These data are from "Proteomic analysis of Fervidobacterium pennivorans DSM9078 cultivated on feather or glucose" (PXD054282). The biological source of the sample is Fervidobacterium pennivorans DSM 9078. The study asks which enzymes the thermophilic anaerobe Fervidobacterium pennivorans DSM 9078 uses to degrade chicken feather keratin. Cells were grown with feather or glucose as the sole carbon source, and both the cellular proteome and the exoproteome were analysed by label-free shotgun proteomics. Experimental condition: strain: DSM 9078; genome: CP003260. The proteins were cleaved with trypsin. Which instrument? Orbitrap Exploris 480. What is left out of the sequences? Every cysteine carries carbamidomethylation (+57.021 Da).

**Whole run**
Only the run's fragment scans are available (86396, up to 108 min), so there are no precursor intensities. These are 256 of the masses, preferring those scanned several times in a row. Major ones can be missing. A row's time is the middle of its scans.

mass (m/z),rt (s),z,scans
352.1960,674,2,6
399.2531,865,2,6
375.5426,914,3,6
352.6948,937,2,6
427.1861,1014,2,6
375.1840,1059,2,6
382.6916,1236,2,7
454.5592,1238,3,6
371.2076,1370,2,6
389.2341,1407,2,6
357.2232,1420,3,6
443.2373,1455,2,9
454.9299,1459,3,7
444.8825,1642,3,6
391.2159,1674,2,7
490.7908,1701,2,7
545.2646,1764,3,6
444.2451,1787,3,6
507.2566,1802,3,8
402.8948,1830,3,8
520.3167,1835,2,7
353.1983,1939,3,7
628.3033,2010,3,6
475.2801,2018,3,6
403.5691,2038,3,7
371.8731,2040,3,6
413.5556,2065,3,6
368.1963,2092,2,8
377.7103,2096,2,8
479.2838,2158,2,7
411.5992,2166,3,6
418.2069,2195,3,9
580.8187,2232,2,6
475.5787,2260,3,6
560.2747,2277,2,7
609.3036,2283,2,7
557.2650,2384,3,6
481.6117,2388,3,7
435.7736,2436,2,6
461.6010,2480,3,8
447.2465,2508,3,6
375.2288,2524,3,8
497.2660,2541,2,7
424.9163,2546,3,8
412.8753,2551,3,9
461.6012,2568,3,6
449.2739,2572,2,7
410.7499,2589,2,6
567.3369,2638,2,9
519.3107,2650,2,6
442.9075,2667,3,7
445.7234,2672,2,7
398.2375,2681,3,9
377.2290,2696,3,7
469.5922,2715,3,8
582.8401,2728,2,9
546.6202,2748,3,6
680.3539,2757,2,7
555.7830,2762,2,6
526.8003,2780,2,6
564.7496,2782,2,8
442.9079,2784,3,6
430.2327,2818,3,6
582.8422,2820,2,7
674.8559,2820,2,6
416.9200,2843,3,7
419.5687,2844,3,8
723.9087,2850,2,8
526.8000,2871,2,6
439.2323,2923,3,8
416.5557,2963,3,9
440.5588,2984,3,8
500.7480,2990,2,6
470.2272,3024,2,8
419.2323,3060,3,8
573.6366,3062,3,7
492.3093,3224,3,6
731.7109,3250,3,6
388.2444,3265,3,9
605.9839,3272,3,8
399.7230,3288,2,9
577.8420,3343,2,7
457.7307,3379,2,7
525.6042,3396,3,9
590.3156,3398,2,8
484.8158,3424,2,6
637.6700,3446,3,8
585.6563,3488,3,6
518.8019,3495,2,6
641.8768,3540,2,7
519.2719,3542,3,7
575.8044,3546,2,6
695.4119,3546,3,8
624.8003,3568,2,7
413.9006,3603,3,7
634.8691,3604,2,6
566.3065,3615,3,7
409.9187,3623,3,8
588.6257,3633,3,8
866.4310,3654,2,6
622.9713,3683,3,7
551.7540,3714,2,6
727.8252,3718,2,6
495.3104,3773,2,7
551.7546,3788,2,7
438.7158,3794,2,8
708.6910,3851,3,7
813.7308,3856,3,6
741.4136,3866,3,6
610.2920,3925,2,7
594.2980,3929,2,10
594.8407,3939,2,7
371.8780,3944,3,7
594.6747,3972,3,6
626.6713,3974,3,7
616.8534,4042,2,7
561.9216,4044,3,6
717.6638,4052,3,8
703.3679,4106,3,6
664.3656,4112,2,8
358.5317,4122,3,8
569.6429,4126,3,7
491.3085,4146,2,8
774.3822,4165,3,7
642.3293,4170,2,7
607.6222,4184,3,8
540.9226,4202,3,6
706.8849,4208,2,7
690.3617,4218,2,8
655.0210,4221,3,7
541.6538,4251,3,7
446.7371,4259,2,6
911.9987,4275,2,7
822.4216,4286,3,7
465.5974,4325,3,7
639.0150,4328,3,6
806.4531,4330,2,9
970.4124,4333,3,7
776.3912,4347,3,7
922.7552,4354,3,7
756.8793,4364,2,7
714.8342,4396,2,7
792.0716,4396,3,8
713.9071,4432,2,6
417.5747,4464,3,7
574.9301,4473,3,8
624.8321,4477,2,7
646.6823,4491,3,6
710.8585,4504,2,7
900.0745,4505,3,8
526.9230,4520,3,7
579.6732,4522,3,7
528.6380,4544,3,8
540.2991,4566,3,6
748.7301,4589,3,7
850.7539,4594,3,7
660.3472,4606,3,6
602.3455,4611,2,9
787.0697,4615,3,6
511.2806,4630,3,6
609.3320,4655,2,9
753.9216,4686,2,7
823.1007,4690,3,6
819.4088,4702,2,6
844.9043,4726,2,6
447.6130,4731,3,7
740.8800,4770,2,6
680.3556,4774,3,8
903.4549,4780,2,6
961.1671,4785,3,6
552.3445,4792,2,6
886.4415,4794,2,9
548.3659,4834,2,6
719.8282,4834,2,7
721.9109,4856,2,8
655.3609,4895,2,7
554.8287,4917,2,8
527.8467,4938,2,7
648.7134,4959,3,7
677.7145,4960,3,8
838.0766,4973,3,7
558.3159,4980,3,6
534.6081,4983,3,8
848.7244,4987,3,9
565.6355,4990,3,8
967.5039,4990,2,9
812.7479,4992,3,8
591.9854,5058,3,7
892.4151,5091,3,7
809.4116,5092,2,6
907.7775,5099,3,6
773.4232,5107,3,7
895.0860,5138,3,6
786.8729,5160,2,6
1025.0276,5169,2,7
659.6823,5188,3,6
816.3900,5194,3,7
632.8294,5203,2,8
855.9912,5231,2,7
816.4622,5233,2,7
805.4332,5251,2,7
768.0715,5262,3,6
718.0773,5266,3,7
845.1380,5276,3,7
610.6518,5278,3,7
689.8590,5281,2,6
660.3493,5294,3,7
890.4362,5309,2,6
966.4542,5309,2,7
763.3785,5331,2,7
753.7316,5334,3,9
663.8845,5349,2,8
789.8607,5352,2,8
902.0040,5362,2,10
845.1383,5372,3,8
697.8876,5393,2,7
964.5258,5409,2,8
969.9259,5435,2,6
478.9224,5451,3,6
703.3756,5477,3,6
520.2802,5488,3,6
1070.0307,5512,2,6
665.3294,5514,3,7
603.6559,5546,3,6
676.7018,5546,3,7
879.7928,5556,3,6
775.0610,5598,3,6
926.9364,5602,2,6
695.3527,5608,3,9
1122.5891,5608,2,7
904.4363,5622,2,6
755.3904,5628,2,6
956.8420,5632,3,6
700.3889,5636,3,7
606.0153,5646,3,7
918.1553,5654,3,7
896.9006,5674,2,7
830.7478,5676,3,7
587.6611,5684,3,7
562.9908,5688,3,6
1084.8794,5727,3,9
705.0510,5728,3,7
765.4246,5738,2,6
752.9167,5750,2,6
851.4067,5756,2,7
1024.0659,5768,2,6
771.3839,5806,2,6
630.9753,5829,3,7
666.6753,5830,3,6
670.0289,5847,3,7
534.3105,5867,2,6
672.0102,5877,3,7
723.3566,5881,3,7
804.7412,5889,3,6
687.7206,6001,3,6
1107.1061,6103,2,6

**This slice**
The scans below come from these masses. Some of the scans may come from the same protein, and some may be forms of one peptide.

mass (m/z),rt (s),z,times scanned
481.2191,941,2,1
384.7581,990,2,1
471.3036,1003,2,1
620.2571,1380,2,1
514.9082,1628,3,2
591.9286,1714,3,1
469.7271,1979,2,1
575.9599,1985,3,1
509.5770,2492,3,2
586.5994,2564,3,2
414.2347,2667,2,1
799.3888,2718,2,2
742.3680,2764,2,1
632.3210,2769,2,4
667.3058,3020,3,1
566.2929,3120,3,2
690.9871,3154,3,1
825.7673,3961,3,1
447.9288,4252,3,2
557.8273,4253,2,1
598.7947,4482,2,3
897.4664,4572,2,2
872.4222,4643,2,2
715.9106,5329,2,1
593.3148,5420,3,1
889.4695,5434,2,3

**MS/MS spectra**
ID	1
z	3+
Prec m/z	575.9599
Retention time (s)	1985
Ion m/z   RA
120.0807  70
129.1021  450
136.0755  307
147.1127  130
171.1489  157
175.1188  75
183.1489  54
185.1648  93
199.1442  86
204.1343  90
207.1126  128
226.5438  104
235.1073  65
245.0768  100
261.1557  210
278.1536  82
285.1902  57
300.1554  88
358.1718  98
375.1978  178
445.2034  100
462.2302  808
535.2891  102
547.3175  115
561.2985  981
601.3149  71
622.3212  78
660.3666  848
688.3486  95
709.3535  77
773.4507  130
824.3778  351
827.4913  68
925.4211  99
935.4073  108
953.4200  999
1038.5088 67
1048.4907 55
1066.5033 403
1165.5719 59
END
Peak identities: y1 +K 147.1127; y2 +G 204.1343; y3 +G 261.1557; y4 +N 375.1978; y5 +S 462.2302; y6 +V 561.2985; y7 +V 660.3666; y8 +I 773.4507; b3 +KGV 285.1902; b5 +SY 535.2891; b6 +S 622.3212; b7 +S 709.3535; b8 +D 824.3778; b9 +E 953.4200; b10 +I 1066.5033; b11 +V 1165.5719; y1-H2O 129.1021; y4-NH3 358.1718; y5-NH3 445.2034; b9-H2O 935.4073; b10-H2O 1048.4907; a9 925.4211; a10 1038.5088; int. VV-CO 171.1489; int. VV 199.1442; int. DE 245.0768; Y immonium 136.0755
Peptide candidates: {"KGVSYSSDEIVVSNGGK": "confident, 99%"}
Protein: Aspartate/tyrosine/aromatic aminotransferase (Ferpe_1083, H9UCE5)

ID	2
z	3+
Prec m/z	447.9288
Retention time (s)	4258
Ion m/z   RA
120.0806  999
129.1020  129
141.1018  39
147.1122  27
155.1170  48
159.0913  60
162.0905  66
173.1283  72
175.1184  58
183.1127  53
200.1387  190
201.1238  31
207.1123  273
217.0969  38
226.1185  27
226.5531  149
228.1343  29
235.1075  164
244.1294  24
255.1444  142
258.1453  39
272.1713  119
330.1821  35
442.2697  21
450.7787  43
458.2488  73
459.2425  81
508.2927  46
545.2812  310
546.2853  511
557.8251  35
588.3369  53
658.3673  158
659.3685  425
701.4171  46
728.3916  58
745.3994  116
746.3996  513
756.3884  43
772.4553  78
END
Peak identities: y1 +K 147.1122; y5 588.3369; y6 +I 701.4171; y7 +A 772.4553; y8++ +K 450.7787; y9++ +D 508.2927; y10++ +V 557.8251; b2 +NI 228.1343; y1-H2O 129.1020; y2-NH3 258.1453; y4-NH3 442.2697; a2 200.1387
Peptide candidates: {"NIVDKAIEALQK": "probable, 90%"}
Protein: Aspartate/tyrosine/aromatic aminotransferase (Ferpe_1083, H9UCE5)
Probably mixed in: FSISWPR/2 at m/z 446.74, with y1 175.1184; b2 235.1075; y2 272.1713; y3 458.2488; y4 545.2812; y5 658.3673; y6 745.3994

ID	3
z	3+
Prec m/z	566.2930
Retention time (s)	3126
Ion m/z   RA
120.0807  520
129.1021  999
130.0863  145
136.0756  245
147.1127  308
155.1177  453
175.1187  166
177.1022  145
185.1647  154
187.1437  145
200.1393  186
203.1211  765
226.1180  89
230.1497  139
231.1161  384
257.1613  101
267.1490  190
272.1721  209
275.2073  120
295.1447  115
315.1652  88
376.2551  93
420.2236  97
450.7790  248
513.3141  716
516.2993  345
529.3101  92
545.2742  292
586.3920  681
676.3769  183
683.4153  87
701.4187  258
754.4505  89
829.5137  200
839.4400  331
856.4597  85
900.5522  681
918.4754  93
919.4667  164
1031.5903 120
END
Peak identities: y1 +R 175.1187; y4 +PQL 513.3141; y4++ 257.1613; y6 +GI 683.4153; a2 177.1022; F immonium 120.0807; Y immonium 136.0756
Peptide candidates: {"GFTKYTDSNGIPQLR": "possible, 60%"}
Protein: Aspartate/tyrosine/aromatic aminotransferase (Ferpe_1083, H9UCE5), if the peptide is right

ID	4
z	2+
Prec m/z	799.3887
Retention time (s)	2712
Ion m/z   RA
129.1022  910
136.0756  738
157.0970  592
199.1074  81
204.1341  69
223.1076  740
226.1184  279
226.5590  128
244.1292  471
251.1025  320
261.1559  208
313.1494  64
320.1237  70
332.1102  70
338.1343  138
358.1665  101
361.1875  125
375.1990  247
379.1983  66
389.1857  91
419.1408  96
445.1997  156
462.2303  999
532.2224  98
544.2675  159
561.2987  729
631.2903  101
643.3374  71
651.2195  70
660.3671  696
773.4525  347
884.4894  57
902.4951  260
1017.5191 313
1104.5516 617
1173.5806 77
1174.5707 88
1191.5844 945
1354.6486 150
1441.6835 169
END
Relative to scan 1, the neutral mass is about 128.10 Da lighter. Recurring here: that scan's y2, y3, y4, y5, y6, y7 and y8. Shifted by that mass: that scan's b3 to 157.0970 (b2 here).
Peak identities: y2 +GK 204.1341; y3 +G 261.1559; y4 +N 375.1990; y5 +S 462.2303; y6 +V 561.2987; y7 +V 660.3671; y8 +I 773.4525; y9 +E 902.4951; y10 +D 1017.5191; y11 +S 1104.5516; y12 +S 1191.5844; y13 +Y 1354.6486; y14 +S 1441.6835; b2 +GV 157.0970; b3 +S 244.1292; y5-NH3 445.1997; y6-NH3 544.2675; y7-NH3 643.3374; y9-H2O 884.4894; y12-H2O 1173.5806; b3-H2O 226.1184; b4-H2O 389.1857; a2 129.1022; int. SY-CO 223.1076; int. SY 251.1025; int. SYS-H2O 320.1237; int. SDE 332.1102; int. SYS 338.1343; int. SSDE 419.1408; Y immonium 136.0756
Peptide candidates: {"GVSYSSDEIVVSNGGK": "confident, 99%"}
Protein: Aspartate/tyrosine/aromatic aminotransferase (Ferpe_1083, H9UCE5)

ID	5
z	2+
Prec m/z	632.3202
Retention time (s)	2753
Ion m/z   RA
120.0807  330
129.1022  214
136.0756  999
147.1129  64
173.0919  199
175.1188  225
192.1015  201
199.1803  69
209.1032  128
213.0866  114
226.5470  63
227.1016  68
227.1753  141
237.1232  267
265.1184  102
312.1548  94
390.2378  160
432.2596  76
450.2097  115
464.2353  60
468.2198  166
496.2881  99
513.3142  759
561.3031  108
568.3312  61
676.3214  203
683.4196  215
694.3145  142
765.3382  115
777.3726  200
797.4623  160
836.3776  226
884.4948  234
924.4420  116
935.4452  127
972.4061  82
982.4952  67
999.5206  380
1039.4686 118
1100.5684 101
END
Peak identities: y1 +R 175.1188; y4 +PQL 513.3142; y6 +GI 683.4196; y7 +N 797.4623; y8 +S 884.4948; y9 +D 999.5206; y10 +T 1100.5684; b2 +YT 265.1184; y4-NH3 496.2881; y9-NH3 982.4952; a2 237.1232; Y immonium 136.0756
Peptide candidates: {"YTDSNGIPQLR": "confident, 99%"}
Protein: Aspartate/tyrosine/aromatic aminotransferase (Ferpe_1083, H9UCE5)
Probably mixed in: HATGTPEYDFTDETGVR/3 at m/z 632.62, with b2 209.1032; y4 432.2596; b5 468.2198; y5 561.3031; y6 676.3214; b7 694.3145; y7 777.3726; y8 924.4420; b9 972.4061; y9 1039.4686

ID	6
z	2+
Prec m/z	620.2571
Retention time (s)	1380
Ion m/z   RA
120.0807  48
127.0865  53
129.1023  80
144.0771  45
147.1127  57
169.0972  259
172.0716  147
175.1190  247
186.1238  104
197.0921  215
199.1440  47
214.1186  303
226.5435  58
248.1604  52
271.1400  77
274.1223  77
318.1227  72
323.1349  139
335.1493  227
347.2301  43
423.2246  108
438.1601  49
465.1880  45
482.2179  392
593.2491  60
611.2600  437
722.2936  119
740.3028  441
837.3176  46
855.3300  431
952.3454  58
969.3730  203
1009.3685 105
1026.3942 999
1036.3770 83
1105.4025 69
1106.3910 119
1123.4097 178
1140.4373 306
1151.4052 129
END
Peak identities: y1 +R 175.1190; y2 +C 335.1493; y3 +F 482.2179; y4 +E 611.2600; y5 +E 740.3028; y6 +D 855.3300; y7 +N 969.3730; y8 +G 1026.3942; y9 +N 1140.4373; b2 +VN 214.1186; b3 +G 271.1400; y2-NH3 318.1227; y3-NH3 465.1880; y4-H2O 593.2491; y5-H2O 722.2936; y6-H2O 837.3176; y7-NH3 952.3454; y8-NH3 1009.3685; y9-NH3 1123.4097; b2-NH3 197.0921; a2 186.1238; int. NG-CO 144.0771; int. NG 172.0716; F immonium 120.0807
Peptide candidates: {"VNGNDEEFCR": "confident, 99%"}
Protein: Aspartate/tyrosine/aromatic aminotransferase (Ferpe_1083, H9UCE5)

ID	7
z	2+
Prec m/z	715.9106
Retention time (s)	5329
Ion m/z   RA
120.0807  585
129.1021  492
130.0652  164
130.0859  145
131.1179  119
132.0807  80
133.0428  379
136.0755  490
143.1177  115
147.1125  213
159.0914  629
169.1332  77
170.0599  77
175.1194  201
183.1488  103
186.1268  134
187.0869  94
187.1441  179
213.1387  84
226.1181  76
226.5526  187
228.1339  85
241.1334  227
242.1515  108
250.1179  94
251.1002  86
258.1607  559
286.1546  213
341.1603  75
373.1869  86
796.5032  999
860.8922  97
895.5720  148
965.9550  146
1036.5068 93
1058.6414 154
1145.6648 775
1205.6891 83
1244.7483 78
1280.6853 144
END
Peak identities: y1 +R 175.1194; y7 796.5032; y8 +V 895.5720; y9 +Y 1058.6414; y10 +S 1145.6648; y11 +V 1244.7483; b2 +WV 286.1546; b3 +S 373.1869; a2 258.1607; int. PQ 226.1181; int. QV 228.1339; int. SY 251.1002; Y immonium 136.0755; W immonium 159.0914
Peptide candidates: {"WVSYVPQVLLAR": "probable, 90%", "WVSYVPQVLIAR": "unlikely, 10%"}
Protein: Aspartate/tyrosine/aromatic aminotransferase (Ferpe_1083, H9UCE5)

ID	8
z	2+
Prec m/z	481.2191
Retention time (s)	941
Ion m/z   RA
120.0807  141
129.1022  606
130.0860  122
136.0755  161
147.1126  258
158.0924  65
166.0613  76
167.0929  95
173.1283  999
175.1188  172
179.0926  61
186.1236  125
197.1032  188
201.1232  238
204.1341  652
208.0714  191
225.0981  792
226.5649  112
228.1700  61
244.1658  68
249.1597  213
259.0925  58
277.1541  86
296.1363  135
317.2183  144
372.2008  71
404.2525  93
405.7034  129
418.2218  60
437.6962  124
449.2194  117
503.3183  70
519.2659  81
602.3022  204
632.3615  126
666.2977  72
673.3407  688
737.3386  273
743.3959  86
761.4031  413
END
Peak identities: y1 +R 175.1188; y3 +GW 418.2218; y4 +T 519.2659; y5 +M(+15.99) 666.2977; y6 +A 737.3386; y7++ +H 437.6962; b2 +SH 225.0981; b3 +A 296.1363; y1-NH3 158.0924; y5-CH4SO 602.3022; y6-CH4SO 673.3407; y7-CH4SO++ 405.7034; a2 197.1032; precursor-CH4SO++ 449.2194
Peptide candidates: {"SHAM(+15.99)TGWR": "confident, 99%"}
Protein: Aspartate/tyrosine/aromatic aminotransferase (Ferpe_1083, H9UCE5)
Probably mixed in: SLEEVKEK/2 at m/z 481.26, with y1 147.1126; b2 201.1232; y3 404.2525; y4 503.3183; y5 632.3615; y6 761.4031

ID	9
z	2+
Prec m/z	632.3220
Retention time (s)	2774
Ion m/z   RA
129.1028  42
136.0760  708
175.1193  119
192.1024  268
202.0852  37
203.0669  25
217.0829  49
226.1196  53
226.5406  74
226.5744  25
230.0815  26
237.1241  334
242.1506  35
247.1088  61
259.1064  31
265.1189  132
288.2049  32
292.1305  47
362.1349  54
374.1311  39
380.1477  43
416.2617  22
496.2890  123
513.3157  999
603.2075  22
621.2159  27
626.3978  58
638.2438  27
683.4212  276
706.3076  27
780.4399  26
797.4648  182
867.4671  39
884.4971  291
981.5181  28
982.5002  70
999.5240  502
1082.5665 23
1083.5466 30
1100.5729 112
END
The same precursor as scan 5 and at about the same time. Shared peaks include that scan's b2, y1, y4, y6, y7, y8, y9 and y10.
Peak identities: y1 +R 175.1193; y2 +L 288.2049; y3 +Q 416.2617; y4 +P 513.3157; y5 +I 626.3978; y6 +G 683.4212; y7 +N 797.4648; y8 +S 884.4971; y9 +D 999.5240; y10 +T 1100.5729; b2 +YT 265.1189; b3 +D 380.1477; b6 +SNG 638.2438; y4-NH3 496.2890; y7-NH3 780.4399; y8-NH3 867.4671; y9-H2O 981.5181; y9-NH3 982.5002; y10-H2O 1082.5665; y10-NH3 1083.5466; b2-H2O 247.1088; b3-H2O 362.1349; b6-NH3 621.2159; a2 237.1241; int. DS 203.0669; int. TD 217.0829; int. PQ 226.1196; int. QL 242.1506; int. SNG 259.1064; int. DSNG 374.1311; Y immonium 136.0760
Peptide candidates: {"YTDSNGIPQLR": "confident, 99%"}
Protein: Aspartate/tyrosine/aromatic aminotransferase (Ferpe_1083, H9UCE5)

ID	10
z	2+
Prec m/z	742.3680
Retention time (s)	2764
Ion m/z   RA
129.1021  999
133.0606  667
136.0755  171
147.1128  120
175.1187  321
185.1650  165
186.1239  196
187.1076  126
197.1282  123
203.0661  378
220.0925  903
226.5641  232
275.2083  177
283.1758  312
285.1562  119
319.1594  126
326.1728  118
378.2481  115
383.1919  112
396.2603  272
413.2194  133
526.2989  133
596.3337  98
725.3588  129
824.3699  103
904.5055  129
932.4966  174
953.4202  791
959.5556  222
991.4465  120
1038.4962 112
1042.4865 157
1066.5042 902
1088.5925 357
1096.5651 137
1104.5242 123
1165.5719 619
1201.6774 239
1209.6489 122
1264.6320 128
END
Against scan 1, this peptide measures about 242.14 Da lighter. The peaks in common include scan 1's b8, b9, b10 and b11. Shifted by that mass: scan 1's y4 to 133.0606 (y1 here), y5 to 220.0925 (y2 here), y6 to 319.1594 (y3 here).
Peak identities: y1 +N 133.0606; y2 +S 220.0925; y3 +V 319.1594; b2 +KG 186.1239; b8 824.3699; b9 +E 953.4202; b10 +I 1066.5042; b11 +V 1165.5719; b12 +V 1264.6320; y2-NH3 203.0661; int. VS 187.1076; Y immonium 136.0755
Peptide candidates: {"KGVSYSSDEIVVSN": "confident, 99%"}
Protein: Aspartate/tyrosine/aromatic aminotransferase (Ferpe_1083, H9UCE5)

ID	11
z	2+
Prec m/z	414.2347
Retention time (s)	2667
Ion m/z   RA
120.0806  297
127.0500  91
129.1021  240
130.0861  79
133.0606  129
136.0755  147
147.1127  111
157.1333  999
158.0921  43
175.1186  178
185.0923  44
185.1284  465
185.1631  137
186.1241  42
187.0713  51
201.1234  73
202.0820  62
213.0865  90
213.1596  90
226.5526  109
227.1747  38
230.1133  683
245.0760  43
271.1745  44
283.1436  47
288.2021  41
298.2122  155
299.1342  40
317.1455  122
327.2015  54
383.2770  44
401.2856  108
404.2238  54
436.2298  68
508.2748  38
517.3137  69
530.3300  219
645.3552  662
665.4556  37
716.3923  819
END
Peak identities: y1 +N 133.0606; y2 +P 230.1133; y3 +S 317.1455; b2 +AI 185.1284; b3 +L 298.2122; y2-NH3 213.0865; y3-H2O 299.1342; a2 157.1333; int. LVN 327.2015
Peptide candidates: {"AILVNSPN": "confident, 98%"}
Protein: Aspartate/tyrosine/aromatic aminotransferase (Ferpe_1083, H9UCE5)

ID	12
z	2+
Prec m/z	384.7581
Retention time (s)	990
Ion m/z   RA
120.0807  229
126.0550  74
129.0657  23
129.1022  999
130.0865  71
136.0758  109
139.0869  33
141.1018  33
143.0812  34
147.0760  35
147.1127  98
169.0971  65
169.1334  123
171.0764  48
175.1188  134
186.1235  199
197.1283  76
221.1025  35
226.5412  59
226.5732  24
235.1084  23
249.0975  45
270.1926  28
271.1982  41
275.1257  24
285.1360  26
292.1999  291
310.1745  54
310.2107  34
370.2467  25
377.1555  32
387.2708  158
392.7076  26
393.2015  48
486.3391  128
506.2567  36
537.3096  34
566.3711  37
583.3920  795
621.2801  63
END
Peak identities: y1 +R 175.1188; y3 +IV 387.2708; y4 +V 486.3391; y5 +P 583.3920; y5++ 292.1999; b2 +GK 186.1235; y3-NH3 370.2467; y5-NH3 566.3711; b2-NH3 169.0971; int. PV-CO 169.1334; int. PV 197.1283; int. PVI 310.2107
Peptide candidates: {"GKPVIVR": "probable, 90%"}
Protein: Aspartate/tyrosine/aromatic aminotransferase (Ferpe_1083, H9UCE5)

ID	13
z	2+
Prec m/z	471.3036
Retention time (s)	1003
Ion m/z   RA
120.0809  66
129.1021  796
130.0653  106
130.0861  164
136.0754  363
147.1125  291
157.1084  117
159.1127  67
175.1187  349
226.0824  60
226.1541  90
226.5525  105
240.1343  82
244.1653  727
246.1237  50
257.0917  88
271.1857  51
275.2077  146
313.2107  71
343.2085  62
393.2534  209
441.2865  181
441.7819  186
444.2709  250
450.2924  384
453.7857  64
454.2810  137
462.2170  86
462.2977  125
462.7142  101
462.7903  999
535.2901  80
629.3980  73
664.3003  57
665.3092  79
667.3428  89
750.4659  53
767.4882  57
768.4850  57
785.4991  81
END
Peak identities: y1 +R 175.1187; y5 629.3980; y6 +R 785.4991; y6++ 393.2534; b2 +RR 313.2107; b6 767.4882; y1-H2O 157.1084; b6-NH3 750.4659; precursor-H2O++ 462.2977; precursor-NH3++ 462.7903
Peptide candidates: {"RREVILR": "probable, 85%"}
Protein: Aspartate/tyrosine/aromatic aminotransferase (Ferpe_1083, H9UCE5)

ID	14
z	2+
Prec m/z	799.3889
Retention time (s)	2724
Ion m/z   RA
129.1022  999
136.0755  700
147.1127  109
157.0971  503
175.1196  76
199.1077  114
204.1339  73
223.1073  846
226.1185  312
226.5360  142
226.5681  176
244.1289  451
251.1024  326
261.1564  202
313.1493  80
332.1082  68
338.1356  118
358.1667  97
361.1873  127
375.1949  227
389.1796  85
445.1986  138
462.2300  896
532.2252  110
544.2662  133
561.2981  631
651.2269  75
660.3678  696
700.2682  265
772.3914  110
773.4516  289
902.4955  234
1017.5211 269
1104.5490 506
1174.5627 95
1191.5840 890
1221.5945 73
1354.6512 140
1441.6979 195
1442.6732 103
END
The same precursor as scan 4 and at about the same time. Recurring here: that scan's y6, y7, y8, y9, y10, y11, y12 and y13.
Peak identities: y1 +K 147.1127; y2 +G 204.1339; y3 +G 261.1564; y4 +N 375.1949; y5 +S 462.2300; y6 +V 561.2981; y7 +V 660.3678; y8 +I 773.4516; y9 +E 902.4955; y10 +D 1017.5211; y11 +S 1104.5490; y12 +S 1191.5840; y13 +Y 1354.6512; b2 +GV 157.0971; b3 +S 244.1289; y12-NH3 1174.5627; b3-H2O 226.1185; b4-H2O 389.1796; a2 129.1022; int. SY-CO 223.1073; int. SY 251.1024; int. SDE 332.1082; int. SYS 338.1356; Y immonium 136.0755
Peptide candidates: {"GVSYSSDEIVVSNGGK": "confident, 99%"}
Protein: Aspartate/tyrosine/aromatic aminotransferase (Ferpe_1083, H9UCE5)

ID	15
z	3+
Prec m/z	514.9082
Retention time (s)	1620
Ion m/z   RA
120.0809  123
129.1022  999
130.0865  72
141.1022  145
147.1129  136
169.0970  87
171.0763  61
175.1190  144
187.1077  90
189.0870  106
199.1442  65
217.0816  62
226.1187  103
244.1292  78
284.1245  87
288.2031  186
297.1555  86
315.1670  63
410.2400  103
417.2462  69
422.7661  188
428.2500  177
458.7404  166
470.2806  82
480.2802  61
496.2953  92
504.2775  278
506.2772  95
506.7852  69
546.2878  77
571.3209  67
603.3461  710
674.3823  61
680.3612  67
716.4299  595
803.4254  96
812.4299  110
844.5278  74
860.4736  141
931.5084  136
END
Peak identities: y1 +K 147.1129; y5 680.3612; y1-H2O 129.1022; y1-NH3 130.0865; F immonium 120.0809
Peptide candidates: {"NTDNASM(+15.99)IEEFKK": "possible, 60%"}
Protein: Aspartate/tyrosine/aromatic aminotransferase (Ferpe_1083, H9UCE5), if the peptide is right

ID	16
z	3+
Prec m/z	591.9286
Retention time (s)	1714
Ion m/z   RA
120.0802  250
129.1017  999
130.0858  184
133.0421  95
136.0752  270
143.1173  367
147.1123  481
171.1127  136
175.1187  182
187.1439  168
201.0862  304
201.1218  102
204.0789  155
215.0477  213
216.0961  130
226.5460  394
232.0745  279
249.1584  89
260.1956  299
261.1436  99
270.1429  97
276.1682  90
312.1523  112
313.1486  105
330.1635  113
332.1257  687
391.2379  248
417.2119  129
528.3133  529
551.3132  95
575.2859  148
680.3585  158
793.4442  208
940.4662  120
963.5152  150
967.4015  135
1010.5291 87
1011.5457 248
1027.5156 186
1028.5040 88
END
Peak identities: y1 +K 147.1123; y4 +EFK 551.3132; y4++ 276.1682; y5 +E 680.3585; y6 +I 793.4442; y7 +M(+15.99) 940.4662; y8 +S 1027.5156; b2 +AC 232.0745; y1-H2O 129.1017; y1-NH3 130.0858; y8-CH4SO 963.5152; a2 204.0789; F immonium 120.0802; C(cam) immonium 133.0421
Peptide candidates: {"ACNTDNASM(+15.99)IEEFKK": "confident, 99%"}
Protein: Aspartate/tyrosine/aromatic aminotransferase (Ferpe_1083, H9UCE5)

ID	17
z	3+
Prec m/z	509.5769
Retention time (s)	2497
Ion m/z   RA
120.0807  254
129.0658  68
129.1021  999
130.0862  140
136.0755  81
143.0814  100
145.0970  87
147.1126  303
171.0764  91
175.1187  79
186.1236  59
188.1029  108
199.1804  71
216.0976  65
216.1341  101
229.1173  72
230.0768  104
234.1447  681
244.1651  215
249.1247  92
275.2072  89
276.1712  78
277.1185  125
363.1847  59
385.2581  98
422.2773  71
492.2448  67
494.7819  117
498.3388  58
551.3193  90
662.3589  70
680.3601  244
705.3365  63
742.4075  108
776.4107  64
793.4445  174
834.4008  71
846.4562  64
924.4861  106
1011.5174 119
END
Compared with scan 16, this peptide measures about 247.06 Da lighter. Shared peaks include that scan's y1, y4, y5 and y6.
Peak identities: y1 +K 147.1126; y2 +K 275.2072; y3 +F 422.2773; y4 +E 551.3193; y5 +E 680.3601; y6 +I 793.4445; y7 +M 924.4861; y8 +S 1011.5174; b2 +NT 216.0976; y1-H2O 129.1021; y1-NH3 130.0862; y6-NH3 776.4107; a2 188.1029; F immonium 120.0807
Peptide candidates: {"NTDNASMIEEFKK": "confident, 99%"}
Protein: Aspartate/tyrosine/aromatic aminotransferase (Ferpe_1083, H9UCE5)

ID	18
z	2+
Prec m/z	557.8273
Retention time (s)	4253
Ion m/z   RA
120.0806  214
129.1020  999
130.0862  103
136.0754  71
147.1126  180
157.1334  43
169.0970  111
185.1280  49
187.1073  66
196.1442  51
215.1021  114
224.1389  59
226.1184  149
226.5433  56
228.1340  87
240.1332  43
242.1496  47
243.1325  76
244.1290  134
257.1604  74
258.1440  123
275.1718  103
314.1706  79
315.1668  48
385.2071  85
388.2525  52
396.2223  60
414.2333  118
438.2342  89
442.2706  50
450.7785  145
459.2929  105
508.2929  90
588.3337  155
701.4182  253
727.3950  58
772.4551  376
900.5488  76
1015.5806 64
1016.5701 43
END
Compared with scan 2, the neutral mass is about 227.12 Da lighter. Recurring here: that scan's y1, y5, y6, y7, y8++ and y9++.
Peak identities: y1 +K 147.1126; y2 +Q 275.1718; y3 +L 388.2525; y4 +A 459.2929; y5 +E 588.3337; y6 +I 701.4182; y7 +A 772.4551; y8 +K 900.5488; y8++ 450.7785; y9 +D 1015.5806; y9++ 508.2929; b2 +VD 215.1021; b4 +KA 414.2333; b7 +IEA 727.3950; y1-H2O 129.1020; y1-NH3 130.0862; y2-H2O 257.1604; y2-NH3 258.1440; y4-NH3 442.2706; b4-H2O 396.2223; a2 187.1073; int. AI-CO 157.1334; int. AI 185.1280; int. LQ 242.1496; int. IE 243.1325; int. DK 244.1290; int. AIE 314.1706; int. DKA 315.1668; int. AIEA 385.2071
Peptide candidates: {"VDKAIEALQK": "confident, 99%"}
Protein: Aspartate/tyrosine/aromatic aminotransferase (Ferpe_1083, H9UCE5)

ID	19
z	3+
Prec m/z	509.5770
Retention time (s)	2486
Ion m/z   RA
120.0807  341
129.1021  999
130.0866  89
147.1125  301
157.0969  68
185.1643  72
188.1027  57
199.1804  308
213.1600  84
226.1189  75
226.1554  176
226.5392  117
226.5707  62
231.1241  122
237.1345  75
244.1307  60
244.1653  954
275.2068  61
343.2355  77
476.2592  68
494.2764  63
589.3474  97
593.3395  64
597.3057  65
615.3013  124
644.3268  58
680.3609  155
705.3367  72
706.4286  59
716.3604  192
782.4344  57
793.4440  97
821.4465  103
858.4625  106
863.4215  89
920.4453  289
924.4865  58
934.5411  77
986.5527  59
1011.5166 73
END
The same precursor as scan 17 and at about the same time. The peaks in common include that scan's y1, y2, y5, y6, y7 and y8.
Peak identities: y1 +K 147.1125; y2 +K 275.2068; y5 +EEF 680.3609; y6 +I 793.4440; y7 +M 924.4865; y8 +S 1011.5166; y1-H2O 129.1021; y1-NH3 130.0866; a2 188.1027; F immonium 120.0807
Peptide candidates: {"NTDNASMIEEFKK": "confident, 99%"}
Protein: Aspartate/tyrosine/aromatic aminotransferase (Ferpe_1083, H9UCE5)

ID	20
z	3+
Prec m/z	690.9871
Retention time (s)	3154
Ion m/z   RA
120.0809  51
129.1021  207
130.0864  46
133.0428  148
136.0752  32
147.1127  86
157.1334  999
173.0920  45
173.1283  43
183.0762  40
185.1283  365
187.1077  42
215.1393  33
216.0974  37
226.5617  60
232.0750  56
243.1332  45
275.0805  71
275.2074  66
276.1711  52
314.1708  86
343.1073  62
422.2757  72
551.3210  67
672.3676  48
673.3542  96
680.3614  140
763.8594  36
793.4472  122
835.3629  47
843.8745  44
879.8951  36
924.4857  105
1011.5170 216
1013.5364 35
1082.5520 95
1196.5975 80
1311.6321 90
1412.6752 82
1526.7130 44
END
Compared with scan 19, the neutral mass is about 544.23 Da heavier. Shared peaks include scan 19's y1, y2, y5, y6, y7 and y8.
Peak identities: y1 +K 147.1127; y2 +K 275.2074; y3 +F 422.2757; y4 +E 551.3210; y5 +E 680.3614; y6 +I 793.4472; y7 +M 924.4857; y8 +S 1011.5170; y9 +A 1082.5520; y10 +N 1196.5975; y11 +D 1311.6321; y12 +T 1412.6752; y13 +N 1526.7130; y13++ 763.8594; y14++ +C 843.8745; b2 +AI 185.1283; b3 +E 314.1708; y1-H2O 129.1021; y1-NH3 130.0864; y14-NH3++ 835.3629; a2 157.1334; int. IE-CO 215.1393; int. NT 216.0974; int. AC 232.0750; int. IE 243.1332; int. CN 275.0805; int. FK 276.1711; F immonium 120.0809; C(cam) immonium 133.0428
Peptide candidates: {"AIEACNTDNASMIEEFKK": "confident, 99%"}
Protein: Aspartate/tyrosine/aromatic aminotransferase (Ferpe_1083, H9UCE5)

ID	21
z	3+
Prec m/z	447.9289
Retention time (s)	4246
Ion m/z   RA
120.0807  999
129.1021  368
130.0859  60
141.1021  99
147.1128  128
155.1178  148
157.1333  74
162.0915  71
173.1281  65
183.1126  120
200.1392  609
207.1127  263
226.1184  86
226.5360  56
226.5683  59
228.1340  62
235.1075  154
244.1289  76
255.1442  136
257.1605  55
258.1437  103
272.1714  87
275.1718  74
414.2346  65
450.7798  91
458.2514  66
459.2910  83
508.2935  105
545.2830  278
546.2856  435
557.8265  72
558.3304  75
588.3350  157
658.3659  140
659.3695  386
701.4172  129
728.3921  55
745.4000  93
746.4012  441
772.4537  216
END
The same precursor as scan 2 and at about the same time. The peaks in common include that scan's b2, y1, y5, y6, y7, y8++, y9++ and y10++.
Peak identities: y1 +K 147.1128; y2 +Q 275.1718; y4 +AL 459.2910; y5 +E 588.3350; y6 +I 701.4172; y7 +A 772.4537; y8++ +K 450.7798; y9++ +D 508.2935; y10++ +V 557.8265; b2 +NI 228.1340; y1-H2O 129.1021; y1-NH3 130.0859; y2-H2O 257.1605; y2-NH3 258.1437; a2 200.1392; int. VDKA 414.2346; y10++ isotope 558.3304
Peptide candidates: {"NIVDKAIEALQK": "confident, 99%"}
Protein: Aspartate/tyrosine/aromatic aminotransferase (Ferpe_1083, H9UCE5)
Probably mixed in: FSISWPR/2 at m/z 446.74, with b2 235.1075; y2 272.1714; y3 458.2514; y4 545.2830; y5 658.3659; y6 745.4000

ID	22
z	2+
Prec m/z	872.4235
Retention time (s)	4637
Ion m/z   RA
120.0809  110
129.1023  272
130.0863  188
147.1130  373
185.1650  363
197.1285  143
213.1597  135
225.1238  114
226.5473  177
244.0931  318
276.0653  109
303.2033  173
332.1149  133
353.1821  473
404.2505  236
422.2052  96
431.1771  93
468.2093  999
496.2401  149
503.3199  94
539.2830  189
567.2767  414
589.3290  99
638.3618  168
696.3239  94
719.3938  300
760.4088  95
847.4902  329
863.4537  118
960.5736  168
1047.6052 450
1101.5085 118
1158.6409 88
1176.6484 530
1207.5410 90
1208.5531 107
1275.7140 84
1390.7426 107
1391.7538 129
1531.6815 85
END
Peak identities: y1 +K 147.1130; y4 +YEG 496.2401; y9 1101.5085; y13 1531.6815; b2 +VI 213.1597; y1-H2O 129.1023; y1-NH3 130.0863; a2 185.1650
Peptide candidates: {"VISDEVYDDLVYEGK": "possible, 55%"}
Protein: Aspartate/tyrosine/aromatic aminotransferase (Ferpe_1083, H9UCE5), if the peptide is right

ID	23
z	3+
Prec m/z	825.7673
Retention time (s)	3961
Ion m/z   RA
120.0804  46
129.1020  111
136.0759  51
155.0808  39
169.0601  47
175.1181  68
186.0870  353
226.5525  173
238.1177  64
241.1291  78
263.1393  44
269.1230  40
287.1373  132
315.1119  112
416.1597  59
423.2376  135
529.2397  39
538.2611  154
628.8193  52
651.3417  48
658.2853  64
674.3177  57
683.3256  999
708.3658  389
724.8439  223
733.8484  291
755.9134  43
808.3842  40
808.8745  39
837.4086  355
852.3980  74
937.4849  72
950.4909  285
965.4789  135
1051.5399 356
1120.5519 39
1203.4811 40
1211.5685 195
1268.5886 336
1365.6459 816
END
Peak identities: y13++ 755.9134; b7 852.3980; b8 +I 965.4789; y1-H2O 129.1020; y6-NH3 683.3256; b2-NH3 241.1291; a8 937.4849; F immonium 120.0804
Peptide candidates: {"TRFENGFIPTKEEIISHITDK": "possible, 60%"}
Protein: Aspartate/tyrosine/aromatic aminotransferase (Ferpe_1083, H9UCE5), if the peptide is right
Probably mixed in: ANTPGCTLEGIDFTR/2 at m/z 826.39, with y1 175.1181; b2 186.0870; b3 287.1373; y3 423.2376; y4 538.2611; y5 651.3417; y6 708.3658; y7 837.4086; y8 950.4909; y9 1051.5399; y10 1211.5685; y11 1268.5886; y12 1365.6459

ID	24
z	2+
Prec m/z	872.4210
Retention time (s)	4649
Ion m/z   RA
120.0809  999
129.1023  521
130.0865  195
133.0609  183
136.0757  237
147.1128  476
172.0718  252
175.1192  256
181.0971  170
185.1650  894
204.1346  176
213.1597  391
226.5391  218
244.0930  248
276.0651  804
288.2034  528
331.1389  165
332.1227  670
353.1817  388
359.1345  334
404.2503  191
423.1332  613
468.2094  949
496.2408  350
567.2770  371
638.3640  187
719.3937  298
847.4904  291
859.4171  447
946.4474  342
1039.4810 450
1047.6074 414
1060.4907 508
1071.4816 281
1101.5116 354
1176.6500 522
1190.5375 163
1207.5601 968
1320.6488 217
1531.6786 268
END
Peak identities: y1 +K 147.1128; y2 +G 204.1346; y4 +YE 496.2408; y9 1101.5116; y13 1531.6786; b2 +VI 213.1597; y1-H2O 129.1023; y1-NH3 130.0865; a2 185.1650; Y immonium 136.0757
Peptide candidates: {"VISDEVYDDLVYEGK": "probable, 90%"}
Protein: Aspartate/tyrosine/aromatic aminotransferase (Ferpe_1083, H9UCE5)

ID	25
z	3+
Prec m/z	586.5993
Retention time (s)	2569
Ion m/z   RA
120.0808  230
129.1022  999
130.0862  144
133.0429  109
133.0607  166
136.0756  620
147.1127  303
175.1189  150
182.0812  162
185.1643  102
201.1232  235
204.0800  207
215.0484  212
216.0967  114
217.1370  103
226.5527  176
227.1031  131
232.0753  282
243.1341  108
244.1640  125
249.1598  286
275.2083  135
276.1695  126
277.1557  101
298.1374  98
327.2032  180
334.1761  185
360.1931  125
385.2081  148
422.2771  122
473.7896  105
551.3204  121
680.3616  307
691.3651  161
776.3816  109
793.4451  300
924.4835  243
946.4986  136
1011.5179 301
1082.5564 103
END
Against scan 16, this peptide measures about 15.99 Da lighter. Shared peaks include that scan's b2, y1, y4, y5 and y6. Moved by the same mass: that scan's y7 to 924.4835, y8 to 1011.5179.
Peak identities: y1 +K 147.1127; y2 +K 275.2083; y3 +F 422.2771; y4 +E 551.3204; y5 +E 680.3616; y6 +I 793.4451; y7 +M 924.4835; y8 +S 1011.5179; y9 +A 1082.5564; b2 +AC 232.0753; y1-H2O 129.1022; y1-NH3 130.0862; a2 204.0800; F immonium 120.0808; C(cam) immonium 133.0429
Peptide candidates: {"ACNTDNASMIEEFKK": "confident, 99%"}
Protein: Aspartate/tyrosine/aromatic aminotransferase (Ferpe_1083, H9UCE5)

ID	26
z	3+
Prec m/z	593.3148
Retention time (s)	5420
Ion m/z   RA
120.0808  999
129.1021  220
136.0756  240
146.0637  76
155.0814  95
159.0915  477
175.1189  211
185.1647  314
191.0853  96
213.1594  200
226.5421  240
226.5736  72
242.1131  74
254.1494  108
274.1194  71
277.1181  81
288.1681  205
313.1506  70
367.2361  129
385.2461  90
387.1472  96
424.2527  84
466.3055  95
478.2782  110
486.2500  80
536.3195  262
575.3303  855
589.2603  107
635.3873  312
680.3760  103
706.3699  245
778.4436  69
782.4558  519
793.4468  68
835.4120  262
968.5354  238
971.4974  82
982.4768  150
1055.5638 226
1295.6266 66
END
Peak identities: y1 +R 175.1189; y4 +GFV 478.2782; y5 +P 575.3303; y5++ 288.1681; y6 +M 706.3699; y7 +E 835.4120; y8 +F 982.4768; b2 +LV 213.1594; b4 +AT 385.2461; b4-H2O 367.2361; b5-H2O 466.3055; b9-H2O 778.4436; a2 185.1647; int. PG 155.0814; int. PGS 242.1131; int. VPG 254.1494; int. FE 277.1181; int. PGSA 313.1506; int. PGSAFE 589.2603; F immonium 120.0808
Peptide candidates: {"LVATVPGSAFEMPGFVR": "confident, 99%"}
Protein: Aspartate/tyrosine/aromatic aminotransferase (Ferpe_1083, H9UCE5)

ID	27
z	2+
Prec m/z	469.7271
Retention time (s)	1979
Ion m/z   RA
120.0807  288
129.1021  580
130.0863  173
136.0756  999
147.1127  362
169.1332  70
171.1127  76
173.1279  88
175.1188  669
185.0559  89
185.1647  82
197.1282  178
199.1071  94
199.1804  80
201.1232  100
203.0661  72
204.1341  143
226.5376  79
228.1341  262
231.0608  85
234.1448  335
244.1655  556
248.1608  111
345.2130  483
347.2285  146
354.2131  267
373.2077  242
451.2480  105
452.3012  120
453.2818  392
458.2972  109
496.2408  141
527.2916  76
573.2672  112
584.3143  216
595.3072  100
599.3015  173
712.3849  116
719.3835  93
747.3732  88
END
Compared with scan 24, the neutral mass is about 805.39 Da lighter. Recurring here: that scan's y1, y2 and y4.
Peak identities: y1 +K 147.1127; y2 +G 204.1341; y4 +YE 496.2408; y5 +V 595.3072; b2 +DD 231.0608; y1-H2O 129.1021; y1-NH3 130.0863; a2 203.0661; Y immonium 136.0756
Peptide candidates: {"DDLVYEGK": "probable, 85%"}
Protein: Aspartate/tyrosine/aromatic aminotransferase (Ferpe_1083, H9UCE5)

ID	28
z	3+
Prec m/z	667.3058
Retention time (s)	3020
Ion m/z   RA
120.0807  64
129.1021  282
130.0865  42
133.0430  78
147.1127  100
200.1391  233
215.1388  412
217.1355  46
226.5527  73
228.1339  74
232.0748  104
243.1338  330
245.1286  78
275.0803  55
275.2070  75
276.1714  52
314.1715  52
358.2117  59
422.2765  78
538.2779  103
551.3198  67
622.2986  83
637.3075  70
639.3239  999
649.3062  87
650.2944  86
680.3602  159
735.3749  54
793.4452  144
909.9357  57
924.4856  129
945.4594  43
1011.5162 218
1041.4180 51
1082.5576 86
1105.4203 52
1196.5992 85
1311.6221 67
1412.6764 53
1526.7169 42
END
Compared with scan 20, this peptide measures about 71.04 Da lighter. Recurring here: scan 20's y6, y7, y8, y9, y10, y11, y12 and y13. Shifted by that mass: that scan's b3 to 243.1338 (b2 here).
Peak identities: y1 +K 147.1127; y2 +K 275.2070; y3 +F 422.2765; y4 +E 551.3198; y5 +E 680.3602; y6 +I 793.4452; y7 +M 924.4856; y8 +S 1011.5162; y9 +A 1082.5576; y10 +N 1196.5992; y11 +D 1311.6221; y12 +T 1412.6764; y13 +N 1526.7169; b2 +IE 243.1338; b3 +A 314.1715; y1-H2O 129.1021; y1-NH3 130.0865; a2 215.1388; int. AC 232.0748; int. CN 275.0803; int. FK 276.1714; F immonium 120.0807; C(cam) immonium 133.0430
Peptide candidates: {"IEACNTDNASMIEEFKK": "confident, 99%"}
Protein: Aspartate/tyrosine/aromatic aminotransferase (Ferpe_1083, H9UCE5)

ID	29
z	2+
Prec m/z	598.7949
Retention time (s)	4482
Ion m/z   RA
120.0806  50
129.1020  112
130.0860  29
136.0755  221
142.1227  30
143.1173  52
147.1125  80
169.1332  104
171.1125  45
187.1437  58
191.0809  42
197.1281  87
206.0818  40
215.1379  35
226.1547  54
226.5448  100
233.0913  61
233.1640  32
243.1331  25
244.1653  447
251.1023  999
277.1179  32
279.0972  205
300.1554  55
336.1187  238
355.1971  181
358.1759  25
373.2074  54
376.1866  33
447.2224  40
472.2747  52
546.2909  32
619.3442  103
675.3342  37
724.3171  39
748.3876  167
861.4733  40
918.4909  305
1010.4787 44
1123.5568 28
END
Peak identities: y1 +K 147.1125; y2 +P 244.1653; y3 +E 373.2074; y4 +V 472.2747; y5 +F 619.3442; y6 +E 748.3876; y7 +L 861.4733; y8 +G 918.4909; b2 +DY 279.0972; b3 +G 336.1187; y1-H2O 129.1020; y1-NH3 130.0860; y2-H2O 226.1547; y3-H2O 355.1971; a2 251.1023; int. GL-CO 143.1173; int. GL 171.1125; int. LE-CO 215.1379; int. LE 243.1331; int. EF 277.1179; int. GLE 300.1554; int. EFV-H2O 358.1759; int. EFV 376.1866; int. GLEF 447.2224; F immonium 120.0806; Y immonium 136.0755
Peptide candidates: {"DYGLEFVEPK": "confident, 99%"}
Protein: Aspartate/tyrosine/aromatic aminotransferase (Ferpe_1083, H9UCE5)

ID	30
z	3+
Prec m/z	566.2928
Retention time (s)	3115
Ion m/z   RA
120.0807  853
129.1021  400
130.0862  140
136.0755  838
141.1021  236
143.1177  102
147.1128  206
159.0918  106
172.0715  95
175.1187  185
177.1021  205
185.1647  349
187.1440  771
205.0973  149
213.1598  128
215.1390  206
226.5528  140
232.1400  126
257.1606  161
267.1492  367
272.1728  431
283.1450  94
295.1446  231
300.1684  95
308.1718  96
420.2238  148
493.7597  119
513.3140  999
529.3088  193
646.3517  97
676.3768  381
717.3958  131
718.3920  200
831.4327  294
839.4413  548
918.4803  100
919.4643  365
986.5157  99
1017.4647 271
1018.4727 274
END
Peak identities: y1 +R 175.1187; y4 +PQL 513.3140; y4++ 257.1606; b2 +GF 205.0973; a2 177.1021; F immonium 120.0807; Y immonium 136.0755
Peptide candidates: {"GFTKYTDSNGIPQLR": "possible, 55%"}
Protein: Aspartate/tyrosine/aromatic aminotransferase (Ferpe_1083, H9UCE5), if the peptide is right

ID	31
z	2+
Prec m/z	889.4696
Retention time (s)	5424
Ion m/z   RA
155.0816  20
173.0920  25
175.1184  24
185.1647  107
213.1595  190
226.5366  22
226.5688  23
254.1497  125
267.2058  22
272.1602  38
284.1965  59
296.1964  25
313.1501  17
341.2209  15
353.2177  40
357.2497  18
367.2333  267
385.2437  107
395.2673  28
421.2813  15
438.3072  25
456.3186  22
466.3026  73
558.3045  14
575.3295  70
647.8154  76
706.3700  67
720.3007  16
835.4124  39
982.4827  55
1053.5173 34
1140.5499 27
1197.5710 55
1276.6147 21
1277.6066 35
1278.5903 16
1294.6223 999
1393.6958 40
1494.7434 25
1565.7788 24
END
Same neutral mass as scan 26, in a different charge state and at about the same time. The peaks in common include scan 26's b2, b4, y1, y5, y6, y7 and y8.
Peak identities: y1 +R 175.1184; y5 575.3295; y6 +M 706.3700; y7 +E 835.4124; y8 +F 982.4827; y9 +A 1053.5173; y10 +S 1140.5499; y11 +G 1197.5710; y12 +P 1294.6223; y12++ 647.8154; y13 +V 1393.6958; y14 +T 1494.7434; y15 +A 1565.7788; b2 +LV 213.1595; b3 +A 284.1965; b4 +T 385.2437; y5-NH3 558.3045; y12-H2O 1276.6147; y12-NH3 1277.6066; b4-H2O 367.2333; b5-H2O 466.3026; a2 185.1647; a4 357.2497; int. PG 155.0816; int. AT 173.0920; int. VPG 254.1497; int. VAT 272.1602; int. PGSA 313.1501
Peptide candidates: {"LVATVPGSAFEMPGFVR": "confident, 99%"}
Protein: Aspartate/tyrosine/aromatic aminotransferase (Ferpe_1083, H9UCE5)

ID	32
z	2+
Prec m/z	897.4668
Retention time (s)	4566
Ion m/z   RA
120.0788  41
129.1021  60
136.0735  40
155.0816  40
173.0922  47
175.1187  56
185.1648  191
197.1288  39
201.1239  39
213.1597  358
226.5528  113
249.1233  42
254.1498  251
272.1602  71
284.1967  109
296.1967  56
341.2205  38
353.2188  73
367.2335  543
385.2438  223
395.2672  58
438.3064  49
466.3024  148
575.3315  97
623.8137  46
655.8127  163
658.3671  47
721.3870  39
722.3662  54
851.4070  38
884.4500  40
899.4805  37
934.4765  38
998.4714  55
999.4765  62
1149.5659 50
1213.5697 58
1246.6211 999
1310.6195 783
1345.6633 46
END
Relative to scan 31, the neutral mass is about 15.99 Da heavier. The peaks in common include that scan's b2, b3, b4, y1 and y5. Shifted by that mass: scan 31's y6 to 722.3662, y7 to 851.4070, y8 to 998.4714, y11 to 1213.5697, y12 to 1310.6195.
Peak identities: y1 +R 175.1187; y5 575.3315; y6 +M(+15.99) 722.3662; y7 +E 851.4070; y8 +F 998.4714; y11 +GSA 1213.5697; y12 +P 1310.6195; y12++ 655.8127; b2 +LV 213.1597; b3 +A 284.1967; b4 +T 385.2438; y6-CH4SO 658.3671; y8-CH4SO 934.4765; y11-CH4SO 1149.5659; y12-CH4SO 1246.6211; y12-CH4SO++ 623.8137; b4-H2O 367.2335; b5-H2O 466.3024; a2 185.1648; int. PG 155.0816; int. AT 173.0922; int. VP 197.1288; int. TV 201.1239; int. VPG 254.1498; int. VAT 272.1602; F immonium 120.0788; y8 isotope 999.4765
Peptide candidates: {"LVATVPGSAFEM(+15.99)PGFVR": "confident, 99%"}
Protein: Aspartate/tyrosine/aromatic aminotransferase (Ferpe_1083, H9UCE5)

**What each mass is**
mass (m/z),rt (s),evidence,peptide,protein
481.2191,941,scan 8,SHAM(+15.99)TGWR,Aspartate/tyrosine/aromatic aminotransferase (H9UCE5)
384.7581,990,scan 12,GKPVIVR,Aspartate/tyrosine/aromatic aminotransferase (H9UCE5)
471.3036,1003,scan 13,RREVILR,Aspartate/tyrosine/aromatic aminotransferase (H9UCE5)
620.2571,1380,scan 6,VNGNDEEFCR,Aspartate/tyrosine/aromatic aminotransferase (H9UCE5)
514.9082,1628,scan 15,NTDNASM(+15.99)IEEFKK (uncertain),"Aspartate/tyrosine/aromatic aminotransferase (H9UCE5), if the peptide is right"
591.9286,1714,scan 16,ACNTDNASM(+15.99)IEEFKK,Aspartate/tyrosine/aromatic aminotransferase (H9UCE5)
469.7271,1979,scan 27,DDLVYEGK,Aspartate/tyrosine/aromatic aminotransferase (H9UCE5)
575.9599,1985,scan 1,KGVSYSSDEIVVSNGGK,Aspartate/tyrosine/aromatic aminotransferase (H9UCE5)
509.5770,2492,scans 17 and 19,NTDNASMIEEFKK,Aspartate/tyrosine/aromatic aminotransferase (H9UCE5)
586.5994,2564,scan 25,ACNTDNASMIEEFKK,Aspartate/tyrosine/aromatic aminotransferase (H9UCE5)
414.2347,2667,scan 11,AILVNSPN,Aspartate/tyrosine/aromatic aminotransferase (H9UCE5)
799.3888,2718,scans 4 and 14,GVSYSSDEIVVSNGGK,Aspartate/tyrosine/aromatic aminotransferase (H9UCE5)
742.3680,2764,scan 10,KGVSYSSDEIVVSN,Aspartate/tyrosine/aromatic aminotransferase (H9UCE5)
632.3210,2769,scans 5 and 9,YTDSNGIPQLR,Aspartate/tyrosine/aromatic aminotransferase (H9UCE5)
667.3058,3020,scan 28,IEACNTDNASMIEEFKK,Aspartate/tyrosine/aromatic aminotransferase (H9UCE5)
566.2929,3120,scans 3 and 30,GFTKYTDSNGIPQLR (uncertain),"Aspartate/tyrosine/aromatic aminotransferase (H9UCE5), if the peptide is right"
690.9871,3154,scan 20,AIEACNTDNASMIEEFKK,Aspartate/tyrosine/aromatic aminotransferase (H9UCE5)
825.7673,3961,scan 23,TRFENGFIPTKEEIISHITDK (uncertain),"Aspartate/tyrosine/aromatic aminotransferase (H9UCE5), if the peptide is right"
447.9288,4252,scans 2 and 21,NIVDKAIEALQK,Aspartate/tyrosine/aromatic aminotransferase (H9UCE5)
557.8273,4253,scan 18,VDKAIEALQK,Aspartate/tyrosine/aromatic aminotransferase (H9UCE5)
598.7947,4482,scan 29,DYGLEFVEPK,Aspartate/tyrosine/aromatic aminotransferase (H9UCE5)
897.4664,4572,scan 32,LVATVPGSAFEM(+15.99)PGFVR,Aspartate/tyrosine/aromatic aminotransferase (H9UCE5)
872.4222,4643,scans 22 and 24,VISDEVYDDLVYEGK,Aspartate/tyrosine/aromatic aminotransferase (H9UCE5)
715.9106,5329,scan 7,WVSYVPQVLLAR,Aspartate/tyrosine/aromatic aminotransferase (H9UCE5)
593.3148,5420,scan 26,LVATVPGSAFEMPGFVR,Aspartate/tyrosine/aromatic aminotransferase (H9UCE5)
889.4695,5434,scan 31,LVATVPGSAFEMPGFVR,Aspartate/tyrosine/aromatic aminotransferase (H9UCE5)

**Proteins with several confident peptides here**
- Scans 1, 2, 4, 5, 6, 7, 8, 9, 10, 11, 12, 13, 14, 16, 17, 18, 19, 20, 21, 24, 25, 26, 27, 28, 29, 31 and 32: 20 peptides of Aspartate/tyrosine/aromatic aminotransferase (Ferpe_1083, H9UCE5). These scans cover residues 44-55, 60-70, 81-97, 121-139, 163-170, 196-210, 232-239, 273-297, 301-310, 319-328 and 335-351 of its 376 residues. Scans 3, 15, 22, 23 and 30 may belong here too.